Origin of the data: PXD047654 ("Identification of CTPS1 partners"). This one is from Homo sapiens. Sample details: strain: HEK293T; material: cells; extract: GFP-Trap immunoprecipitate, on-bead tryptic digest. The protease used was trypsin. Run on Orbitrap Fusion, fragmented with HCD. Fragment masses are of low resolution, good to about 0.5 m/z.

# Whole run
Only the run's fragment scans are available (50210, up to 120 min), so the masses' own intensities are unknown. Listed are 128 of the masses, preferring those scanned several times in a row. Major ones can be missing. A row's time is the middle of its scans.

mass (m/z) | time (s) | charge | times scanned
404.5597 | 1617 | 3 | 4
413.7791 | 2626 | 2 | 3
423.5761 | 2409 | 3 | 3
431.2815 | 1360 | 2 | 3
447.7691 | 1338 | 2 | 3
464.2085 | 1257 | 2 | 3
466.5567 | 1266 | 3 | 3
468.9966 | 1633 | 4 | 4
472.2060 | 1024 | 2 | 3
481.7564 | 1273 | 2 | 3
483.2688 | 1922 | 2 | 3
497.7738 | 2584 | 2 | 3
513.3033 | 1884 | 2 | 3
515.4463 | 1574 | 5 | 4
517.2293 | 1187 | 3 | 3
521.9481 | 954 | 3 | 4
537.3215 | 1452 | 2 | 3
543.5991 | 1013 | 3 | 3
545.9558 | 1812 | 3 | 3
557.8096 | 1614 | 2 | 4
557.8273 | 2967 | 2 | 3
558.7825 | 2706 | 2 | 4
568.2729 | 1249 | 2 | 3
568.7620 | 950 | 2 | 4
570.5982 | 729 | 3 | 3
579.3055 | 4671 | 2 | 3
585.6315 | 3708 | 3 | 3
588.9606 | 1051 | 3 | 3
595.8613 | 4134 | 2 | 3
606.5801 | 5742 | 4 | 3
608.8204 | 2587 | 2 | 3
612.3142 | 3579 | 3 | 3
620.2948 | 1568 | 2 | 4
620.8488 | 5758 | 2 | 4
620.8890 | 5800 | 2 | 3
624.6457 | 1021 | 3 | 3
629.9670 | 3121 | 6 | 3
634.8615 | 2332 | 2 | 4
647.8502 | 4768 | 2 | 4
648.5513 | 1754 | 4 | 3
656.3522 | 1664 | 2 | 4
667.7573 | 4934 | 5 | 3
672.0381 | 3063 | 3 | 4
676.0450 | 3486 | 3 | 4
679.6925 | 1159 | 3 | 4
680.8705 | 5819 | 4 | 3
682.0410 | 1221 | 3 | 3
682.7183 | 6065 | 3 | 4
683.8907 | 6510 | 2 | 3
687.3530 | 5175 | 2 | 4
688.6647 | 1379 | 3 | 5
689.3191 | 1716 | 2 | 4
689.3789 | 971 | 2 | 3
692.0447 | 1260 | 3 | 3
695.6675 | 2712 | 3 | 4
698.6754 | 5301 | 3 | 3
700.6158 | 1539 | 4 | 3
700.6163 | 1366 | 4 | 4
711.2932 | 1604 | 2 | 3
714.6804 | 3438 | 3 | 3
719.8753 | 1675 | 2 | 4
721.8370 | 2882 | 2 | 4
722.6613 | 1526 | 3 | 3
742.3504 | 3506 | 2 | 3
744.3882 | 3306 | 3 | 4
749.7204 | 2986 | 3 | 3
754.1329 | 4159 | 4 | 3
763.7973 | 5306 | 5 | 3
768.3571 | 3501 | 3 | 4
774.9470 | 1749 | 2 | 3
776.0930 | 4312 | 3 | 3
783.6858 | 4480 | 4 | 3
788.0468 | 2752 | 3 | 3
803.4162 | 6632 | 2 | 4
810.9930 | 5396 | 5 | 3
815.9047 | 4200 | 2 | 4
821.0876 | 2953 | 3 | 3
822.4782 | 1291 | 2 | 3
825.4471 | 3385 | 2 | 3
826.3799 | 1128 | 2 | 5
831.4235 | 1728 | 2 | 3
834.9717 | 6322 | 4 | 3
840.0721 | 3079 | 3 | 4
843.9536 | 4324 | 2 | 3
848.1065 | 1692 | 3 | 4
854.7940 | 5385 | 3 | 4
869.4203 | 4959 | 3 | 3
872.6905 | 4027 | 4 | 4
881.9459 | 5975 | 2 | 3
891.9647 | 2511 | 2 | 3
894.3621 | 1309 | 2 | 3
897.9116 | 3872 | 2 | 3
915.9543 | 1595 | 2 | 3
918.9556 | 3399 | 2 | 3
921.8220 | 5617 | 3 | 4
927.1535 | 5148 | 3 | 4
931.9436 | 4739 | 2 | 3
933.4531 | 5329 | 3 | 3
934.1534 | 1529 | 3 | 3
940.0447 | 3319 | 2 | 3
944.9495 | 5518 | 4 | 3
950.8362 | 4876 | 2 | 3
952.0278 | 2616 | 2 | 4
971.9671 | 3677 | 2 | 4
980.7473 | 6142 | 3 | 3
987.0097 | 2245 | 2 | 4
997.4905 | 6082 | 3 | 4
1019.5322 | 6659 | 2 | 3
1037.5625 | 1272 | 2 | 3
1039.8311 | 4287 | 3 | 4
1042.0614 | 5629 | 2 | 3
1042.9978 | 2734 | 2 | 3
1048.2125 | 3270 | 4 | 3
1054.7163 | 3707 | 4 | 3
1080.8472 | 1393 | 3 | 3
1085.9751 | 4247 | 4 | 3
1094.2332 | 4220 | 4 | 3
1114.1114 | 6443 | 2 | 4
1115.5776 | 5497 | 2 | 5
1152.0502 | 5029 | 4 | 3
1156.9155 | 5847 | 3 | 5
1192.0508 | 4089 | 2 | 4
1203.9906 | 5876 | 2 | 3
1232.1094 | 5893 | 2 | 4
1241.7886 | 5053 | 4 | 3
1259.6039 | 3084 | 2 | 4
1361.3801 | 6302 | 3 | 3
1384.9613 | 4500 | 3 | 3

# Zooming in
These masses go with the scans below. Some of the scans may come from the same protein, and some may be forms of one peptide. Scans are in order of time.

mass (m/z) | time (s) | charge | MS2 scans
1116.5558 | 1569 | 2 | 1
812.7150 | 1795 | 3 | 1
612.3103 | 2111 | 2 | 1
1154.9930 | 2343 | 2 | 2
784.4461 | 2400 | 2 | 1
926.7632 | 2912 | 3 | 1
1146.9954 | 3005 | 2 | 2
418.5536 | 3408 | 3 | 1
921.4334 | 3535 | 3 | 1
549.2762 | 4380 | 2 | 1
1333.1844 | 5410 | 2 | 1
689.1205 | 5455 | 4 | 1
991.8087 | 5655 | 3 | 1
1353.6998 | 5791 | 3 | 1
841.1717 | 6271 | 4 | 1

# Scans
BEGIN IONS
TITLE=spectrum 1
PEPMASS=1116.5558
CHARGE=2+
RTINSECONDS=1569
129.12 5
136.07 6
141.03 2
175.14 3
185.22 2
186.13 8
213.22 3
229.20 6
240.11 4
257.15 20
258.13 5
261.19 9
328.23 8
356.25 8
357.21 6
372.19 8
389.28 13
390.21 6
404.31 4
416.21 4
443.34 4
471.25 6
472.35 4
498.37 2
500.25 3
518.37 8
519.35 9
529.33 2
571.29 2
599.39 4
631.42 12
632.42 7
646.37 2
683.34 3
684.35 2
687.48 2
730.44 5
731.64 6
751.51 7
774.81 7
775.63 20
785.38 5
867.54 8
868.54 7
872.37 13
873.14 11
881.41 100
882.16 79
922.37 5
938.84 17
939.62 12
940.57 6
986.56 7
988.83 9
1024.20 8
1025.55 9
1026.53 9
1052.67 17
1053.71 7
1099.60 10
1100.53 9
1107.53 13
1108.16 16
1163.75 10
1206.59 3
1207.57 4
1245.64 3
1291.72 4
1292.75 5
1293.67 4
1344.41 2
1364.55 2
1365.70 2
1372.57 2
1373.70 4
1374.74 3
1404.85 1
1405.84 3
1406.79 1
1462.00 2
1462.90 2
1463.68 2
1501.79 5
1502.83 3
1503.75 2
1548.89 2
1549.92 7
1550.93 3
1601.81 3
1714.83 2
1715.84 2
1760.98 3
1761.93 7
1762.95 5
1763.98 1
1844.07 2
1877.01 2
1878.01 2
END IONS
Fragment assignments: 404.31 -> y3, 1207.57 -> y10, 986.56 -> y16(2+), 261.19 -> b2, 389.28 -> b3, 518.37 -> b4, 646.37 -> b5, 1025.55 -> b8, 129.12 -> y1-H2O, 257.15 -> y2-H2O, 372.19 -> b3-NH3, 500.25 -> b4-H2O, 1163.75 -> b10-H2O, 136.07 -> Y immonium
Assignment: M(ox)IKEKLCYVGYNIEQEQK
Estimated confidence: high, 90%
Also possible: GGAAVDPDSGLEHSAHVLEKGGK isolated at M+1, very low, 5%
Protein: Actin-related protein 2 (ACTR2, P61160)

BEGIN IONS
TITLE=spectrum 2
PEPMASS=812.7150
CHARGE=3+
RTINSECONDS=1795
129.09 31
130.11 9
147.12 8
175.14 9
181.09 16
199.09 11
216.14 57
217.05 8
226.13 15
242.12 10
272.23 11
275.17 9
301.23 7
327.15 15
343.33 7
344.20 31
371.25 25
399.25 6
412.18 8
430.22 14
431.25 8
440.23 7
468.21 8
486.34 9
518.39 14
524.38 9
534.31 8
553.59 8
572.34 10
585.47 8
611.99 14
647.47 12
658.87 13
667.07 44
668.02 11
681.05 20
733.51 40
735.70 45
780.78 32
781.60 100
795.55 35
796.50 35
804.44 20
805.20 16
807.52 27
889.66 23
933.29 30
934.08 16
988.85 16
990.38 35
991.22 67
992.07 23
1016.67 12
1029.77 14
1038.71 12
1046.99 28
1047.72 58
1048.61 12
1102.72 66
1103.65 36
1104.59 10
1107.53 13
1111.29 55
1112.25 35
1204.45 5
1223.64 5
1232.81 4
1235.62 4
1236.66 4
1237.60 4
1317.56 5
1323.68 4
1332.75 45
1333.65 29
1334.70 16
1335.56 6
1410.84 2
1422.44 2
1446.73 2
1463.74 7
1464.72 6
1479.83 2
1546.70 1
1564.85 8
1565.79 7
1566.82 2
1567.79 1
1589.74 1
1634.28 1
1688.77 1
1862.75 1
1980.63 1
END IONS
Fragment assignments: 147.12 -> y1, 275.17 -> y2, 518.39 -> y4, 647.47 -> y5, 1107.53 -> y9, 1235.62 -> y10, 1332.75 -> y11, 667.07 -> y11(2+), 1463.74 -> y12, 1564.85 -> y13, 889.66 -> y15(2+), 933.29 -> y16(2+), 990.38 -> y17(2+), 1046.99 -> y18(2+), 1111.29 -> y19(2+), 216.14 -> b2, 344.20 -> b3, 572.34 -> b5, 988.85 -> b18(2+), 129.09 -> y1-H2O, 1446.73 -> y12-NH3, 199.09 -> b2-NH3, 327.15 -> b3-NH3, 440.23 -> b4-NH3, 1236.66 -> y10 isotope, 1333.65 -> y11 isotope, 1464.72 -> y12 isotope, 1565.79 -> y13 isotope
Assignment: SQQLDSNVTMPKSEDEEGWKK
Estimated confidence: very high, 99%
Also possible: none found
Protein: Gem-associated protein 2 (GEMIN2, O14893)

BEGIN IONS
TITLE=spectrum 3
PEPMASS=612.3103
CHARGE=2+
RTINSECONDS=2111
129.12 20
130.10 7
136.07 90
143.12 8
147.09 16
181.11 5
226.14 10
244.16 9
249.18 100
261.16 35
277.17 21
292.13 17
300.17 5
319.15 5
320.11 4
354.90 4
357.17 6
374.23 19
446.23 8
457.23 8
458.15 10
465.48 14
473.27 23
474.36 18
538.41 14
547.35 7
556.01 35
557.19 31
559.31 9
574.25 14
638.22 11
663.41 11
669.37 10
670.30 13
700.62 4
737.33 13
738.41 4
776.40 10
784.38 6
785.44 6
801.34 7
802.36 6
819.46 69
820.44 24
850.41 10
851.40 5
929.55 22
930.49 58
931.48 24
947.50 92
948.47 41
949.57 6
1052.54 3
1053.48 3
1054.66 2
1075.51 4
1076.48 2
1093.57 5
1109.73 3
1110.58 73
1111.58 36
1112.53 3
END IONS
Fragment assignments: 147.09 -> y1, 850.41 -> y7, 947.50 -> y8, 277.17 -> b2, 374.23 -> b3, 473.27 -> b4, 930.49 -> b8, 129.12 -> y1-H2O, 929.55 -> y8-H2O, 465.48 -> y8-H2O(2+), 357.17 -> b3-NH3, 670.30 -> b6-H2O, 784.38 -> b7-H2O, 249.18 -> a2, 851.40 -> y7 isotope, 931.48 -> b8 isotope, 948.47 -> y8 isotope
Assignment: M(ox)EPVSKNKM(ox)K
Estimated confidence: very high, 99%
Also possible: none found
Protein: Tudor domain-containing protein 15 (TDRD15, B5MCY1)

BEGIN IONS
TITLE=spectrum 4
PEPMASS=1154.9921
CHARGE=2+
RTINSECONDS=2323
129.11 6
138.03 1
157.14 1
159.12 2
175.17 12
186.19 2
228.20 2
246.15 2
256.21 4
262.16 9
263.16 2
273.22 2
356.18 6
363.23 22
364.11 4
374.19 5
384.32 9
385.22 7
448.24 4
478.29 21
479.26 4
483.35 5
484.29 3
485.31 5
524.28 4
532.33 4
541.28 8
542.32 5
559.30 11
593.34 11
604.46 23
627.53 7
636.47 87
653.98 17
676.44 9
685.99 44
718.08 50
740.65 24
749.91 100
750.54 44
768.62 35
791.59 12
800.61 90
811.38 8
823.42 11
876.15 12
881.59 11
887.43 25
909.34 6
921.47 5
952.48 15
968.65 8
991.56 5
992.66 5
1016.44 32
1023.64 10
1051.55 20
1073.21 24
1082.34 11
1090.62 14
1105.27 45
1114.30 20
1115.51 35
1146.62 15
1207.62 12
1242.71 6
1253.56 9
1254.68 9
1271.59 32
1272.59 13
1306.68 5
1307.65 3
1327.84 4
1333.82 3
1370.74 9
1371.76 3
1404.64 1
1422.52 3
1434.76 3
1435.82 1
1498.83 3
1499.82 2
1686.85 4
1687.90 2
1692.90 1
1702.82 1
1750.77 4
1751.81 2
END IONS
Fragment assignments: 175.17 -> y1, 262.16 -> y2, 363.23 -> y3, 478.29 -> y4, 593.34 -> y5, 887.43 -> y7, 1016.44 -> y8, 1115.51 -> y9, 1271.59 -> y10, 636.47 -> y10(2+), 1370.74 -> y11, 685.99 -> y11(2+), 1498.83 -> y12, 749.91 -> y12(2+), 800.61 -> y13(2+), 1750.77 -> y14, 876.15 -> y14(2+), 968.65 -> y16(2+), 159.12 -> b2, 246.15 -> b3, 374.19 -> b4, 559.30 -> b6, 811.38 -> b8, 1422.52 -> b13, 157.14 -> y1-H2O, 1253.56 -> y10-H2O, 791.59 -> y13-H2O(2+), 1023.64 -> y17-H2O(2+), 228.20 -> b3-H2O, 356.18 -> b4-H2O, 541.28 -> b6-H2O, 921.47 -> b9-H2O, 1404.64 -> b13-H2O, 364.11 -> y3 isotope, 479.26 -> y4 isotope, 1254.68 -> y10-H2O isotope, 1272.59 -> y10 isotope, 1371.76 -> y11 isotope, 1499.82 -> y12 isotope, 1751.81 -> y14 isotope
Assignment: TGSQGQC(triox)TQVRVEFM(ox)DDTSR
Estimated confidence: high, 90%
Also possible: none found
Protein: Small ribosomal subunit protein eS28 (RPS28, P62857)

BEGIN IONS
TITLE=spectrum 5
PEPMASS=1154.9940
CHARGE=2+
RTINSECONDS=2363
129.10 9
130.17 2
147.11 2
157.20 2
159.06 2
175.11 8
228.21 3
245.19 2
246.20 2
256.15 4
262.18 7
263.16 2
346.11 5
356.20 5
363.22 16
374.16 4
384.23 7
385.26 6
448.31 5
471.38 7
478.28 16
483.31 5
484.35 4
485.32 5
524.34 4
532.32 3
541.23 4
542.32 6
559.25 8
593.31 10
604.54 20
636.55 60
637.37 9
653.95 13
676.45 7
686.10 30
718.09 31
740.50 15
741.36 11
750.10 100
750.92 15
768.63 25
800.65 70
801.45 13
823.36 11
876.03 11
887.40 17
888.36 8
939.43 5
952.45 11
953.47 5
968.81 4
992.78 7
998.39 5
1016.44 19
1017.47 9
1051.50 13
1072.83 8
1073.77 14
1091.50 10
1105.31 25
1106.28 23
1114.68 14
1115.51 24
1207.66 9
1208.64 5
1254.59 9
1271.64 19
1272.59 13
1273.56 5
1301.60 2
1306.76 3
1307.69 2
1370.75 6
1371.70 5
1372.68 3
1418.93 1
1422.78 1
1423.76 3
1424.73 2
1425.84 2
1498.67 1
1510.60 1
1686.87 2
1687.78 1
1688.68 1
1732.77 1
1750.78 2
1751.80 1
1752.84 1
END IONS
Same precursor as scan 4. The peaks in common include that scan's y10, y10(2+), y11, y11(2+), y12(2+), y13(2+), y14 and y14(2+).
Fragment assignments: 175.11 -> y1, 262.18 -> y2, 363.22 -> y3, 478.28 -> y4, 593.31 -> y5, 740.50 -> y6, 887.40 -> y7, 1016.44 -> y8, 1115.51 -> y9, 1271.64 -> y10, 636.55 -> y10(2+), 1370.75 -> y11, 686.10 -> y11(2+), 750.10 -> y12(2+), 800.65 -> y13(2+), 1750.78 -> y14, 876.03 -> y14(2+), 374.16 -> b4, 559.25 -> b6, 939.43 -> b9, 157.20 -> y1-H2O, 245.19 -> y2-NH3, 998.39 -> y8-H2O, 1254.59 -> y10-NH3, 1732.77 -> y14-H2O, 228.21 -> b3-H2O, 356.20 -> b4-H2O, 541.23 -> b6-H2O, 542.32 -> b6-NH3, 888.36 -> y7 isotope, 1017.47 -> y8 isotope, 1272.59 -> y10 isotope, 1371.70 -> y11 isotope, 1751.80 -> y14 isotope
Assignment: TGSQGQC(triox)TQVRVEFM(ox)DDTSR
Estimated confidence: high, 90%
Also possible: none found
Protein: Small ribosomal subunit protein eS28 (RPS28, P62857)

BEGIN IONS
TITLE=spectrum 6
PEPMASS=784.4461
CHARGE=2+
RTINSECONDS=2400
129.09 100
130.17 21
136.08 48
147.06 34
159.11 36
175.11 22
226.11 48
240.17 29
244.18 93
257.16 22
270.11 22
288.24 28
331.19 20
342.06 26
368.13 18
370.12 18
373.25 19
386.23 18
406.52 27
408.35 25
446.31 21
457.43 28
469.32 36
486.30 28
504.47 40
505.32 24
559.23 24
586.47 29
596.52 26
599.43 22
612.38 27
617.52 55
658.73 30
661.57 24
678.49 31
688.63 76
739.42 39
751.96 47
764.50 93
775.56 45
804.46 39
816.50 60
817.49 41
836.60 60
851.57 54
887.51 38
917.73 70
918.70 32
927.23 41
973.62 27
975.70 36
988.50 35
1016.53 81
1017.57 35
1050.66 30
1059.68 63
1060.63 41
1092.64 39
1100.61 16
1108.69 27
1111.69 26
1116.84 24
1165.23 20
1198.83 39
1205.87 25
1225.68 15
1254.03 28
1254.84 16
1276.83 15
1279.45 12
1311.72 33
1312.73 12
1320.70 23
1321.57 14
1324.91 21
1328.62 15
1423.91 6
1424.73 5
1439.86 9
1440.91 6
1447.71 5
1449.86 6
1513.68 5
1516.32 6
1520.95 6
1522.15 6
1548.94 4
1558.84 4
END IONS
Fragment assignments: 147.06 -> y1, 244.18 -> y2, 469.32 -> y4, 764.50 -> y7, 851.57 -> y8, 1111.69 -> y10, 1198.83 -> y11, 1311.72 -> y12, 1439.86 -> y13, 257.16 -> b2, 370.12 -> b3, 457.43 -> b4, 804.46 -> b7, 1324.91 -> b12, 129.09 -> y1-H2O, 240.17 -> b2-NH3, 586.47 -> b5-H2O, 775.56 -> prec-H2O(2+), 1312.73 -> y12 isotope, 1440.91 -> y13 isotope
Assignment: KQLSFISPPTPQPK
Estimated confidence: very high, 99%
Also possible: none found
Protein: U4/U6 small nuclear ribonucleoprotein Prp3 (PRPF3, O43395)

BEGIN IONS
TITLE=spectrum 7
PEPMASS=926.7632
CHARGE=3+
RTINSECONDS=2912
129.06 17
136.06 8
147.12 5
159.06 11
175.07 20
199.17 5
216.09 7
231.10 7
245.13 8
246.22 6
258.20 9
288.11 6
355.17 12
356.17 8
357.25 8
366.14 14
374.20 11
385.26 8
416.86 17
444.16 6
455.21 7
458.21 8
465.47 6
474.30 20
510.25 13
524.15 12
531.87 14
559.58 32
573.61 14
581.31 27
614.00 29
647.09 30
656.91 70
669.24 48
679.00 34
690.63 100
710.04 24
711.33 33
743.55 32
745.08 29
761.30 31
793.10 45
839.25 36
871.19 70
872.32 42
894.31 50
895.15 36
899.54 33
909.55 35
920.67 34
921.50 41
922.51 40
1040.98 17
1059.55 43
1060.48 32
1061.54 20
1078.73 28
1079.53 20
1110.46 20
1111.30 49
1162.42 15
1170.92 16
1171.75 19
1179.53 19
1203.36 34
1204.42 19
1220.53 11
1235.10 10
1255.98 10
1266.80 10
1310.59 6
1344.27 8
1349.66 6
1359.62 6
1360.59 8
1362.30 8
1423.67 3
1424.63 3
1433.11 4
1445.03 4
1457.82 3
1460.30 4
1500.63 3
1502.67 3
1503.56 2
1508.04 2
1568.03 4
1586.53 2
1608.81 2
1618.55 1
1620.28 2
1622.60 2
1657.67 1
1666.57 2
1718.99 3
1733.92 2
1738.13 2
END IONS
Compared with scan 5, the neutral mass is about 469.29 Da heavier. Recurring here: that scan's b4 and y1. Moved by the same mass, divided by the ion's charge: that scan's y10(2+) to 871.19 (y14(2+) here), y11(2+) to 920.67 (y15(2+) here), y14(2+) to 1110.46 (y18(2+) here).
Fragment assignments: 175.07 -> y1, 288.11 -> y2, 366.14 -> y6(2+), 416.86 -> y7(2+), 474.30 -> y8(2+), 531.87 -> y9(2+), 679.00 -> y11(2+), 743.55 -> y12(2+), 793.10 -> y13(2+), 871.19 -> y14(2+), 581.31 -> y14(3+), 920.67 -> y15(2+), 614.00 -> y15(3+), 656.91 -> y16(3+), 690.63 -> y17(3+), 1110.46 -> y18(2+), 1203.36 -> y20(2+), 1310.59 -> y22(2+), 159.06 -> b2, 374.20 -> b4, 216.09 -> b5(2+), 710.04 -> b7, 647.09 -> b12(2+)
Assignment: TGSQGQC(triox)TQVRVEFM(ox)DDTSRSIIR
Estimated confidence: high, 85%
Also possible: none found
Protein: Small ribosomal subunit protein eS28 (RPS28, P62857)

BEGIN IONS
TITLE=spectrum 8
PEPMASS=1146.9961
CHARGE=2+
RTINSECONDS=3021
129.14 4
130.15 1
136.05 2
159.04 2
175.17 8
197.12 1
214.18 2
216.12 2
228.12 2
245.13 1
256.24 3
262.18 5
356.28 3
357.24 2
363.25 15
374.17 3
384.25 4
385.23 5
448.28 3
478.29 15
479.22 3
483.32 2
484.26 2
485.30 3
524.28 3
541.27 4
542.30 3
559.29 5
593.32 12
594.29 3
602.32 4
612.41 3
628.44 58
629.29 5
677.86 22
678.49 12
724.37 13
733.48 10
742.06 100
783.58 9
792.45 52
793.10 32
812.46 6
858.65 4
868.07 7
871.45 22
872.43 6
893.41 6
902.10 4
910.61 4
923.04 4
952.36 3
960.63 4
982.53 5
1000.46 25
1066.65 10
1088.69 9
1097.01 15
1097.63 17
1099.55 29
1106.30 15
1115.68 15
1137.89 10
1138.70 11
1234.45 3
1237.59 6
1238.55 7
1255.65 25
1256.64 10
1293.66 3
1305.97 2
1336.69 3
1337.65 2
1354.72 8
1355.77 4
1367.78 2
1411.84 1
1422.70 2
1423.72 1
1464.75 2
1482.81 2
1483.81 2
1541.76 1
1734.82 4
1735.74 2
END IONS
Relative to scan 4, the neutral mass is about 15.99 Da lighter. Recurring here: scan 4's b4, b6, b13, y1, y2, y3, y4 and y5. Shifted by that mass, divided by the ion's charge: scan 4's y7 to 871.45, y8 to 1000.46, y9 to 1099.55, y10 to 1255.65, y10(2+) to 628.44.
Fragment assignments: 175.17 -> y1, 262.18 -> y2, 363.25 -> y3, 478.29 -> y4, 593.32 -> y5, 724.37 -> y6, 871.45 -> y7, 1000.46 -> y8, 1099.55 -> y9, 1255.65 -> y10, 628.44 -> y10(2+), 1354.72 -> y11, 677.86 -> y11(2+), 1482.81 -> y12, 742.06 -> y12(2+), 792.45 -> y13(2+), 1734.82 -> y14, 868.07 -> y14(2+), 960.63 -> y16(2+), 374.17 -> b4, 559.29 -> b6, 1293.66 -> b12, 1422.70 -> b13, 982.53 -> y8-H2O, 1237.59 -> y10-H2O, 1238.55 -> y10-NH3, 1336.69 -> y11-H2O, 1464.75 -> y12-H2O, 783.58 -> y13-H2O(2+), 923.04 -> y15-H2O(2+), 228.12 -> b3-H2O, 356.28 -> b4-H2O, 541.27 -> b6-H2O, 1137.89 -> prec-H2O(2+), 479.22 -> y4 isotope, 594.29 -> y5 isotope, 872.43 -> y7 isotope, 1256.64 -> y10 isotope, 1355.77 -> y11 isotope, 1423.72 -> b13 isotope, 1483.81 -> y12 isotope, 1735.74 -> y14 isotope
Assignment: TGSQGQC(triox)TQVRVEFMDDTSR
Estimated confidence: high, 90%
Also possible: none found
Protein: Small ribosomal subunit protein eS28 (RPS28, P62857)

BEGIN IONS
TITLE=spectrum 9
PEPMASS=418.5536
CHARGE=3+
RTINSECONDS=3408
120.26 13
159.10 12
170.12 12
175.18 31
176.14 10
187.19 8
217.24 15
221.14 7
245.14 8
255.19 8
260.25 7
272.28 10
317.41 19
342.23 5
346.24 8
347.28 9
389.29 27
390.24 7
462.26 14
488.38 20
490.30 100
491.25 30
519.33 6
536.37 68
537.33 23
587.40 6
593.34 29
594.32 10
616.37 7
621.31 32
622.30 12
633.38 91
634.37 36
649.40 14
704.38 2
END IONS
Fragment assignments: 175.18 -> y1, 389.29 -> y3, 536.37 -> y4, 633.38 -> y5, 317.41 -> y5(2+), 490.30 -> b4, 621.31 -> b5, 519.33 -> y4-NH3, 616.37 -> y5-NH3, 462.26 -> a4, 120.26 -> F immonium, 390.24 -> y3 isotope, 491.25 -> b4 isotope, 537.33 -> y4 isotope, 622.30 -> b5 isotope, 634.37 -> y5 isotope
Assignment: RFDAMPFTLR
Estimated confidence: high, 90%
Also possible: none found
Protein: Proliferation-associated protein 2G4 (PA2G4, Q9UQ80)

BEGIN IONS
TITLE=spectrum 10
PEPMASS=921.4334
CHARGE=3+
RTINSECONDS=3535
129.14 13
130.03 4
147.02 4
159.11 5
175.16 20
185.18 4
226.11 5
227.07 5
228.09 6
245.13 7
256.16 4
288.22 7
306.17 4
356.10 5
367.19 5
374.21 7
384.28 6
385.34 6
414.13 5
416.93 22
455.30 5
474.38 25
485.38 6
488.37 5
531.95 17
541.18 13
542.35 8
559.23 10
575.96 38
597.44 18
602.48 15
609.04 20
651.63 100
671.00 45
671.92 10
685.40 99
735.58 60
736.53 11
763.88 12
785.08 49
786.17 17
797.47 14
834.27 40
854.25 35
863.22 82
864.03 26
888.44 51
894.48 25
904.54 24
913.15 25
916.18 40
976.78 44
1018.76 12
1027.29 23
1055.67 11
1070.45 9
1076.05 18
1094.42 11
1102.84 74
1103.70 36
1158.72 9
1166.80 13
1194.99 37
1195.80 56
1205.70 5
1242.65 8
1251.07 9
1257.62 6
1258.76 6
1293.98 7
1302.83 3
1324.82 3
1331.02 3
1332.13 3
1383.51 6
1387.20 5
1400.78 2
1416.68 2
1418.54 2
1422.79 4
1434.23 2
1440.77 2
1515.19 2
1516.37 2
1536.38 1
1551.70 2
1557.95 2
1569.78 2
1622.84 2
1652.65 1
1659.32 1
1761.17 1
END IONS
Relative to scan 7, this peptide measures about 15.99 Da lighter. Recurring here: that scan's b2, b4, y1, y2, y7(2+), y8(2+) and y9(2+). Shifted by that mass, divided by the ion's charge: scan 7's y11(2+) to 671.00, y13(2+) to 785.08, y14(2+) to 863.22, y14(3+) to 575.96, y15(3+) to 609.04.
Fragment assignments: 175.16 -> y1, 288.22 -> y2, 488.37 -> y4, 416.93 -> y7(2+), 474.38 -> y8(2+), 531.95 -> y9(2+), 597.44 -> y10(2+), 671.00 -> y11(2+), 785.08 -> y13(2+), 863.22 -> y14(2+), 575.96 -> y14(3+), 609.04 -> y15(3+), 976.78 -> y16(2+), 651.63 -> y16(3+), 1027.29 -> y17(2+), 685.40 -> y17(3+), 1102.84 -> y18(2+), 1166.80 -> y19(2+), 1194.99 -> y20(2+), 797.47 -> y20(3+), 1302.83 -> y22(2+), 1331.02 -> y23(2+), 159.11 -> b2, 374.21 -> b4, 559.23 -> b6, 1422.79 -> b13, 1569.78 -> b14, 384.28 -> y3-NH3, 228.09 -> b3-H2O, 356.10 -> b4-H2O, 414.13 -> b5-NH3, 541.18 -> b6-H2O, 735.58 -> y12(2+) or y18(3+)
Assignment: TGSQGQC(triox)TQVRVEFMDDTSRSIIR
Estimated confidence: high, 85%
Also possible: none found
Protein: Small ribosomal subunit protein eS28 (RPS28, P62857)

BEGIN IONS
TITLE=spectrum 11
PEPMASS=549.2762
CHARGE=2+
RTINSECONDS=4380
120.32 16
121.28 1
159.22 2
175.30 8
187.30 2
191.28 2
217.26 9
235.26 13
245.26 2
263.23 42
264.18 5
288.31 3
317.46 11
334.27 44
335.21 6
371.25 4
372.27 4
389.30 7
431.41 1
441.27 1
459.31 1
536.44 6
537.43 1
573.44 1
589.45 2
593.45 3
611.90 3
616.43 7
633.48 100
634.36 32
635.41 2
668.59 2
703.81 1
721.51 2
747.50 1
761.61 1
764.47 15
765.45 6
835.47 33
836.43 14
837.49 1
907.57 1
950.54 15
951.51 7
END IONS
Compared with scan 9, this peptide measures about 156.10 Da lighter. Recurring here: scan 9's y1, y3, y4, y5 and y5(2+). Moved by the same mass: that scan's b4 to 334.27 (b3 here).
Fragment assignments: 175.30 -> y1, 288.31 -> y2, 389.30 -> y3, 536.44 -> y4, 633.48 -> y5, 317.46 -> y5(2+), 764.47 -> y6, 835.47 -> y7, 950.54 -> y8, 263.23 -> b2, 334.27 -> b3, 371.25 -> y3-H2O, 616.43 -> y5-NH3, 235.26 -> a2, 537.43 -> y4 isotope, 634.36 -> y5 isotope, 765.45 -> y6 isotope, 836.43 -> y7 isotope, 951.51 -> y8 isotope
Assignment: FDAMPFTLR
Estimated confidence: very high, 99%
Also possible: none found
Protein: Proliferation-associated protein 2G4 (PA2G4, Q9UQ80)

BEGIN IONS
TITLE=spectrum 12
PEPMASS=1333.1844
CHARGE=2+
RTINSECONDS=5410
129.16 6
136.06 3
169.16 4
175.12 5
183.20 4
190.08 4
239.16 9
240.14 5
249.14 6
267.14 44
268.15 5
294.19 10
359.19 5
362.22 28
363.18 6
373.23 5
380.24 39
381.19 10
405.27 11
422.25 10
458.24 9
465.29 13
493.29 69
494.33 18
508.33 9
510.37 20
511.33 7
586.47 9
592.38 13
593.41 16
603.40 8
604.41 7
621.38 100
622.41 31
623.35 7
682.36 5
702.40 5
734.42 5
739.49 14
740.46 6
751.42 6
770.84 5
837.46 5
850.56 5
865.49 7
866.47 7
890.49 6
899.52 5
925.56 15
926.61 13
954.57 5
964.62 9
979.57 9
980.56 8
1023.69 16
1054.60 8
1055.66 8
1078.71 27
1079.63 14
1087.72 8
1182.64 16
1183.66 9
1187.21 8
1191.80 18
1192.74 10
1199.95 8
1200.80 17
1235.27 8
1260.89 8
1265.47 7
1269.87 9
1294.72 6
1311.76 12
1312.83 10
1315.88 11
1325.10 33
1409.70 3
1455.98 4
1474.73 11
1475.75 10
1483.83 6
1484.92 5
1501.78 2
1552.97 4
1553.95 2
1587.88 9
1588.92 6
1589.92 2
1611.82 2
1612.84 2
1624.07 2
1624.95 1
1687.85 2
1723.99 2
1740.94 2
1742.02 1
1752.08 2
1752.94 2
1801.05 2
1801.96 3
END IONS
Fragment assignments: 294.19 -> y2, 422.25 -> y3, 592.38 -> y5, 739.49 -> y6, 925.56 -> y8, 1054.60 -> y9, 1182.64 -> y10, 1311.76 -> y11, 1474.73 -> y12, 1587.88 -> y13, 1801.05 -> y15, 267.14 -> b2, 380.24 -> b3, 621.38 -> b5, 865.49 -> b7, 979.57 -> b8, 1191.80 -> b10, 1483.83 -> b12, 1611.82 -> b13, 1740.94 -> b14, 899.52 -> b15(2+), 129.16 -> y1-H2O, 405.27 -> y3-NH3, 850.56 -> y7-H2O, 1294.72 -> y11-NH3, 249.14 -> b2-H2O, 362.22 -> b3-H2O, 603.40 -> b5-H2O, 1723.99 -> b14-NH3, 239.16 -> a2, 465.29 -> a4, 593.41 -> a5, 837.46 -> a7, 493.29 -> y4 or b4, 1325.10 -> prec-NH3(2+), 136.06 -> Y immonium, 381.19 -> b3 isotope, 622.41 -> b5 isotope, 740.46 -> y6 isotope, 1183.66 -> y10 isotope, 1192.74 -> b10 isotope, 1312.83 -> y11 isotope, 1475.75 -> y12 isotope, 1484.92 -> b12 isotope, 1588.92 -> y13 isotope, 1612.84 -> b13 isotope, 1742.02 -> b14 isotope
Assignment: HELLQPFNVLYEKEGEFVAQFK
Estimated confidence: very high, 99%
Also possible: none found
Protein: Proliferation-associated protein 2G4 (PA2G4, Q9UQ80)

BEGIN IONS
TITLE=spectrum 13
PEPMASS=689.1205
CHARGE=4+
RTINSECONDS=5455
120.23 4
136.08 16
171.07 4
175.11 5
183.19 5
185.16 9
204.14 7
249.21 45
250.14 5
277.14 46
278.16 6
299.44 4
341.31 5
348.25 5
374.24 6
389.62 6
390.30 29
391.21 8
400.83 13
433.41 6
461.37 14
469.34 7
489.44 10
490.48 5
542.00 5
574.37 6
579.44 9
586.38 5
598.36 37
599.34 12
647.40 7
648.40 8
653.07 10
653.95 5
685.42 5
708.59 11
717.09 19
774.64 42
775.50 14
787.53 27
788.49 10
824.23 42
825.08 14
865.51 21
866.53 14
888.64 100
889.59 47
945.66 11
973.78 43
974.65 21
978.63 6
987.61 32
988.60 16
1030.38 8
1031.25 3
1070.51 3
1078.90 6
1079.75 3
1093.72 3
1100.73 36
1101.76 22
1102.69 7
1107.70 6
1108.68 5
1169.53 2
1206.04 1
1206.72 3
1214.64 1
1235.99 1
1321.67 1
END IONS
Fragment assignments: 175.11 -> y1, 400.83 -> y6(2+), 579.44 -> y9(2+), 717.09 -> y11(2+), 774.64 -> y12(2+), 824.23 -> y13(2+), 888.64 -> y14(2+), 973.78 -> y16(2+), 1030.38 -> y17(2+), 1078.90 -> y18(2+), 136.08 -> b2(2+), 341.31 -> b3, 171.07 -> b3(2+), 469.34 -> b4, 598.36 -> b5, 348.25 -> b6(2+), 865.51 -> b8, 433.41 -> b8(2+), 978.63 -> b9, 1107.70 -> b10, 1206.72 -> b11, 1321.67 -> b12, 653.07 -> y10(2+) or b12-NH3(2+), 120.23 -> F immonium, 599.34 -> b5 isotope, 866.53 -> b8 isotope, 1108.68 -> b10 isotope
Assignment: RLAQEPLGLEVDQFLEDVRLQER
Estimated confidence: very high, 99%
Also possible: none found
Protein: Ribosome biogenesis protein NOP53 (NOP53, Q9NZM5)

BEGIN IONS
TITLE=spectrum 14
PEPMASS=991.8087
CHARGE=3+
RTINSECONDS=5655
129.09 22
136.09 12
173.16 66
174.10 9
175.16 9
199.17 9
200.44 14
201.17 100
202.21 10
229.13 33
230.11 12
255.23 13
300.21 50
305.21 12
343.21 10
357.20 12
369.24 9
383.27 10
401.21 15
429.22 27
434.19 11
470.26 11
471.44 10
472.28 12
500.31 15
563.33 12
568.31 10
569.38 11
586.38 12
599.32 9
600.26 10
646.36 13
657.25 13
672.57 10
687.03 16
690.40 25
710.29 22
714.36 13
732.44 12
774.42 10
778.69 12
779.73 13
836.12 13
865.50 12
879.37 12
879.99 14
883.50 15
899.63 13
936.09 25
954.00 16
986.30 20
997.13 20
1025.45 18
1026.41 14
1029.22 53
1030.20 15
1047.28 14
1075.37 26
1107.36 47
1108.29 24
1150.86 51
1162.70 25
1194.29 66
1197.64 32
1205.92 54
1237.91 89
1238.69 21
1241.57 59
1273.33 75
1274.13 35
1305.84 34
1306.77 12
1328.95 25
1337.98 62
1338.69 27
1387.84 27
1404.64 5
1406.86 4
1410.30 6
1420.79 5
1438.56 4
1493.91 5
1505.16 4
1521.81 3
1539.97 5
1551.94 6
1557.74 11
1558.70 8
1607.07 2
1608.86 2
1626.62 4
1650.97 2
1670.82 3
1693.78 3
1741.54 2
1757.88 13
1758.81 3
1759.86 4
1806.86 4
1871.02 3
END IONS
Fragment assignments: 305.21 -> y3, 434.19 -> y4, 563.33 -> y5, 710.29 -> y6, 1025.45 -> y9, 1197.64 -> y11, 599.32 -> y11(2+), 1557.74 -> y14, 779.73 -> y14(2+), 1670.82 -> y15, 836.12 -> y15(2+), 1757.88 -> y16, 879.37 -> y16(2+), 1871.02 -> y17, 936.09 -> y17(2+), 1029.22 -> y19(2+), 1107.36 -> y21(2+), 1150.86 -> y22(2+), 1194.29 -> y23(2+), 1237.91 -> y24(2+), 1273.33 -> y25(2+), 1337.98 -> y26(2+), 201.17 -> b2, 300.21 -> b3, 429.22 -> b4, 500.31 -> b5, 1205.92 -> b24(2+), 129.09 -> y1-H2O, 569.38 -> b6-H2O, 1759.86 -> b18-NH3, 173.16 -> a2, 472.28 -> a5, 646.36 -> a7, 1026.41 -> y9 isotope, 1558.70 -> y14 isotope, 1758.81 -> y16 isotope
Assignment: SLVEASSSGVSVLSLCEKGDAMIM(ox)EETGK
Estimated confidence: high, 95%
Also possible: none found
Protein: Proliferation-associated protein 2G4 (PA2G4, Q9UQ80)

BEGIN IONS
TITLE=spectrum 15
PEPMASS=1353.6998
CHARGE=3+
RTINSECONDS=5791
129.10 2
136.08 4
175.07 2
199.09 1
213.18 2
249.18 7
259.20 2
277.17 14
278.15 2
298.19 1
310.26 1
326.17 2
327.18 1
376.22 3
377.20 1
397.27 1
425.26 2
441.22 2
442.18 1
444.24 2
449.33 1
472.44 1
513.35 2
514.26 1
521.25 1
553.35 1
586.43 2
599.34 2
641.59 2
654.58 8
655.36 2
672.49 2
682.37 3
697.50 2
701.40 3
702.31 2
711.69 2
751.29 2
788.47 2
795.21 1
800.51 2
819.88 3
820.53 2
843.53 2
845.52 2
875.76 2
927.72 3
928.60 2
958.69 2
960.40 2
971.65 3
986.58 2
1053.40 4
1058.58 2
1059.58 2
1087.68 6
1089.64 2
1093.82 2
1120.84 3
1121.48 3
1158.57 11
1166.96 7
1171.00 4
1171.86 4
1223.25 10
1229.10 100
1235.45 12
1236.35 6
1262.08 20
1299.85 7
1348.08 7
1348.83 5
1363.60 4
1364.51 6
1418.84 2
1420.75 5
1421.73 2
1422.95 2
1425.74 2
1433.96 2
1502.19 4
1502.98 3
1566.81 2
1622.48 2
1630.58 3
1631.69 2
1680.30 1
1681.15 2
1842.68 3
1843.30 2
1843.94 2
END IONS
Fragment assignments: 175.07 -> y1, 654.58 -> y12(2+), 819.88 -> y15(2+), 971.65 -> y18(2+), 1053.40 -> y19(2+), 1166.96 -> y21(2+), 1235.45 -> y22(2+), 1363.60 -> y24(2+), 1630.58 -> y28(2+), 1842.68 -> y32(2+), 1229.10 -> y32(3+), 1262.08 -> y33(3+), 277.17 -> b2, 376.22 -> b3, 701.40 -> b6, 249.18 -> a2, 702.31 -> b6 isotope
Assignment: YLVPDLVQEYIEKHNLYSSESEDRNAGVILAPLQR
Estimated confidence: very high, 98%
Also possible: none found
Protein: Nicotinamide/nicotinic acid mononucleotide adenylyltransferase 1 (NMNAT1, Q9HAN9)

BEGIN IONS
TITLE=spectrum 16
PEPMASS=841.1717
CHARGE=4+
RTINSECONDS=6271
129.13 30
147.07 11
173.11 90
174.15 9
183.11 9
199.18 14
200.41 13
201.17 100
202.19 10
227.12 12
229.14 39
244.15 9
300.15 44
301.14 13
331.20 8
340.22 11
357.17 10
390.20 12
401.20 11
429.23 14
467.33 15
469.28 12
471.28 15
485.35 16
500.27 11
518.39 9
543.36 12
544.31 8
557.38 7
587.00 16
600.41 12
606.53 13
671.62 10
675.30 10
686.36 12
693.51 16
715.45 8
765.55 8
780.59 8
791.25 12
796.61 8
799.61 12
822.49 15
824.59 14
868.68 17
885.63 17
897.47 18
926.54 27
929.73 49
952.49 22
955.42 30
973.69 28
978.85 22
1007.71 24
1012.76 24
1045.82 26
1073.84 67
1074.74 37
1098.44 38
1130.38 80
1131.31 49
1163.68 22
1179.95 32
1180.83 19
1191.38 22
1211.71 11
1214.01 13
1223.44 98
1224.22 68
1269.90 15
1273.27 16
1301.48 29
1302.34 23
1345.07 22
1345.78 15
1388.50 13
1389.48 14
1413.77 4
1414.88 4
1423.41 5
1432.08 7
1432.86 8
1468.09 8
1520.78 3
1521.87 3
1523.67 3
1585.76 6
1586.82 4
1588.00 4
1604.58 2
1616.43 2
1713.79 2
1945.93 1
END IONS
Relative to scan 14, the neutral mass is about 388.25 Da heavier. Recurring here: scan 14's b2, b3, b4 and b5. Moved by the same mass: scan 14's y3 to 693.51 (y6 here), y4 to 822.49 (y7 here), y6 to 1098.44 (y9 here), y9 to 1413.77 (y12 here), y11 to 1585.76 (y14 here).
Fragment assignments: 147.07 -> y1, 693.51 -> y6, 822.49 -> y7, 1098.44 -> y9, 1211.71 -> y10, 606.53 -> y10(2+), 1413.77 -> y12, 1585.76 -> y14, 1713.79 -> y15, 1945.93 -> y17, 973.69 -> y17(2+), 1073.84 -> y19(2+), 1130.38 -> y20(2+), 1179.95 -> y21(2+), 1223.44 -> y22(2+), 1301.48 -> y24(2+), 1345.07 -> y25(2+), 1388.50 -> y26(2+), 1432.08 -> y27(2+), 201.17 -> b2, 300.15 -> b3, 429.23 -> b4, 500.27 -> b5, 129.13 -> y1-H2O, 390.20 -> y3-NH3, 518.39 -> y4-NH3, 675.30 -> y6-H2O, 183.11 -> b2-H2O, 173.11 -> a2, 401.20 -> a4, 1414.88 -> y12 isotope, 1586.82 -> y14 isotope
Assignment: SLVEASSSGVSVLSLCEKGDAMIM(ox)EETGKIFK
Estimated confidence: very high, 99%
Also possible: none found
Protein: Proliferation-associated protein 2G4 (PA2G4, Q9UQ80)

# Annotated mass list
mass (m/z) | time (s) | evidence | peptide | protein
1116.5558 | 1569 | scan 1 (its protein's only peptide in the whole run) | M(ox)IKEKLCYVGYNIEQEQK | ACTR2 (rests on one peptide)
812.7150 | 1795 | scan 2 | SQQLDSNVTMPKSEDEEGWKK | GEMIN2
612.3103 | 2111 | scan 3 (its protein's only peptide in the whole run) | M(ox)EPVSKNKM(ox)K | TDRD15 (rests on one peptide)
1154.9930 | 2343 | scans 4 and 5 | TGSQGQC(triox)TQVRVEFM(ox)DDTSR | RPS28
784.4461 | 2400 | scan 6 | KQLSFISPPTPQPK | PRPF3
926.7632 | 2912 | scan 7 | TGSQGQC(triox)TQVRVEFM(ox)DDTSRSIIR | RPS28
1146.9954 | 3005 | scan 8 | TGSQGQC(triox)TQVRVEFMDDTSR | RPS28
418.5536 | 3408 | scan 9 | RFDAMPFTLR | PA2G4
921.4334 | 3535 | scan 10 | TGSQGQC(triox)TQVRVEFMDDTSRSIIR | RPS28
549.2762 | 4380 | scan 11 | FDAMPFTLR | PA2G4
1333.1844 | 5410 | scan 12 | HELLQPFNVLYEKEGEFVAQFK | PA2G4
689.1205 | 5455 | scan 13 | RLAQEPLGLEVDQFLEDVRLQER | NOP53
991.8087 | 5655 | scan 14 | SLVEASSSGVSVLSLCEKGDAMIM(ox)EETGK | PA2G4
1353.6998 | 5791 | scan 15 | YLVPDLVQEYIEKHNLYSSESEDRNAGVILAPLQR | NMNAT1
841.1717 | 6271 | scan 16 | SLVEASSSGVSVLSLCEKGDAMIM(ox)EETGKIFK | PA2G4

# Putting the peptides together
- Scans 4, 5, 7, 8 and 10: 2 peptides of Small ribosomal subunit protein eS28 (RPS28, P62857). These scans cover residues 21-44 of its 69 residues.
- Scans 9, 11, 12, 14 and 16: 5 peptides of Proliferation-associated protein 2G4 (PA2G4, Q9UQ80). These scans cover residues 34-65, 272-281 and 299-320 of its 394 residues.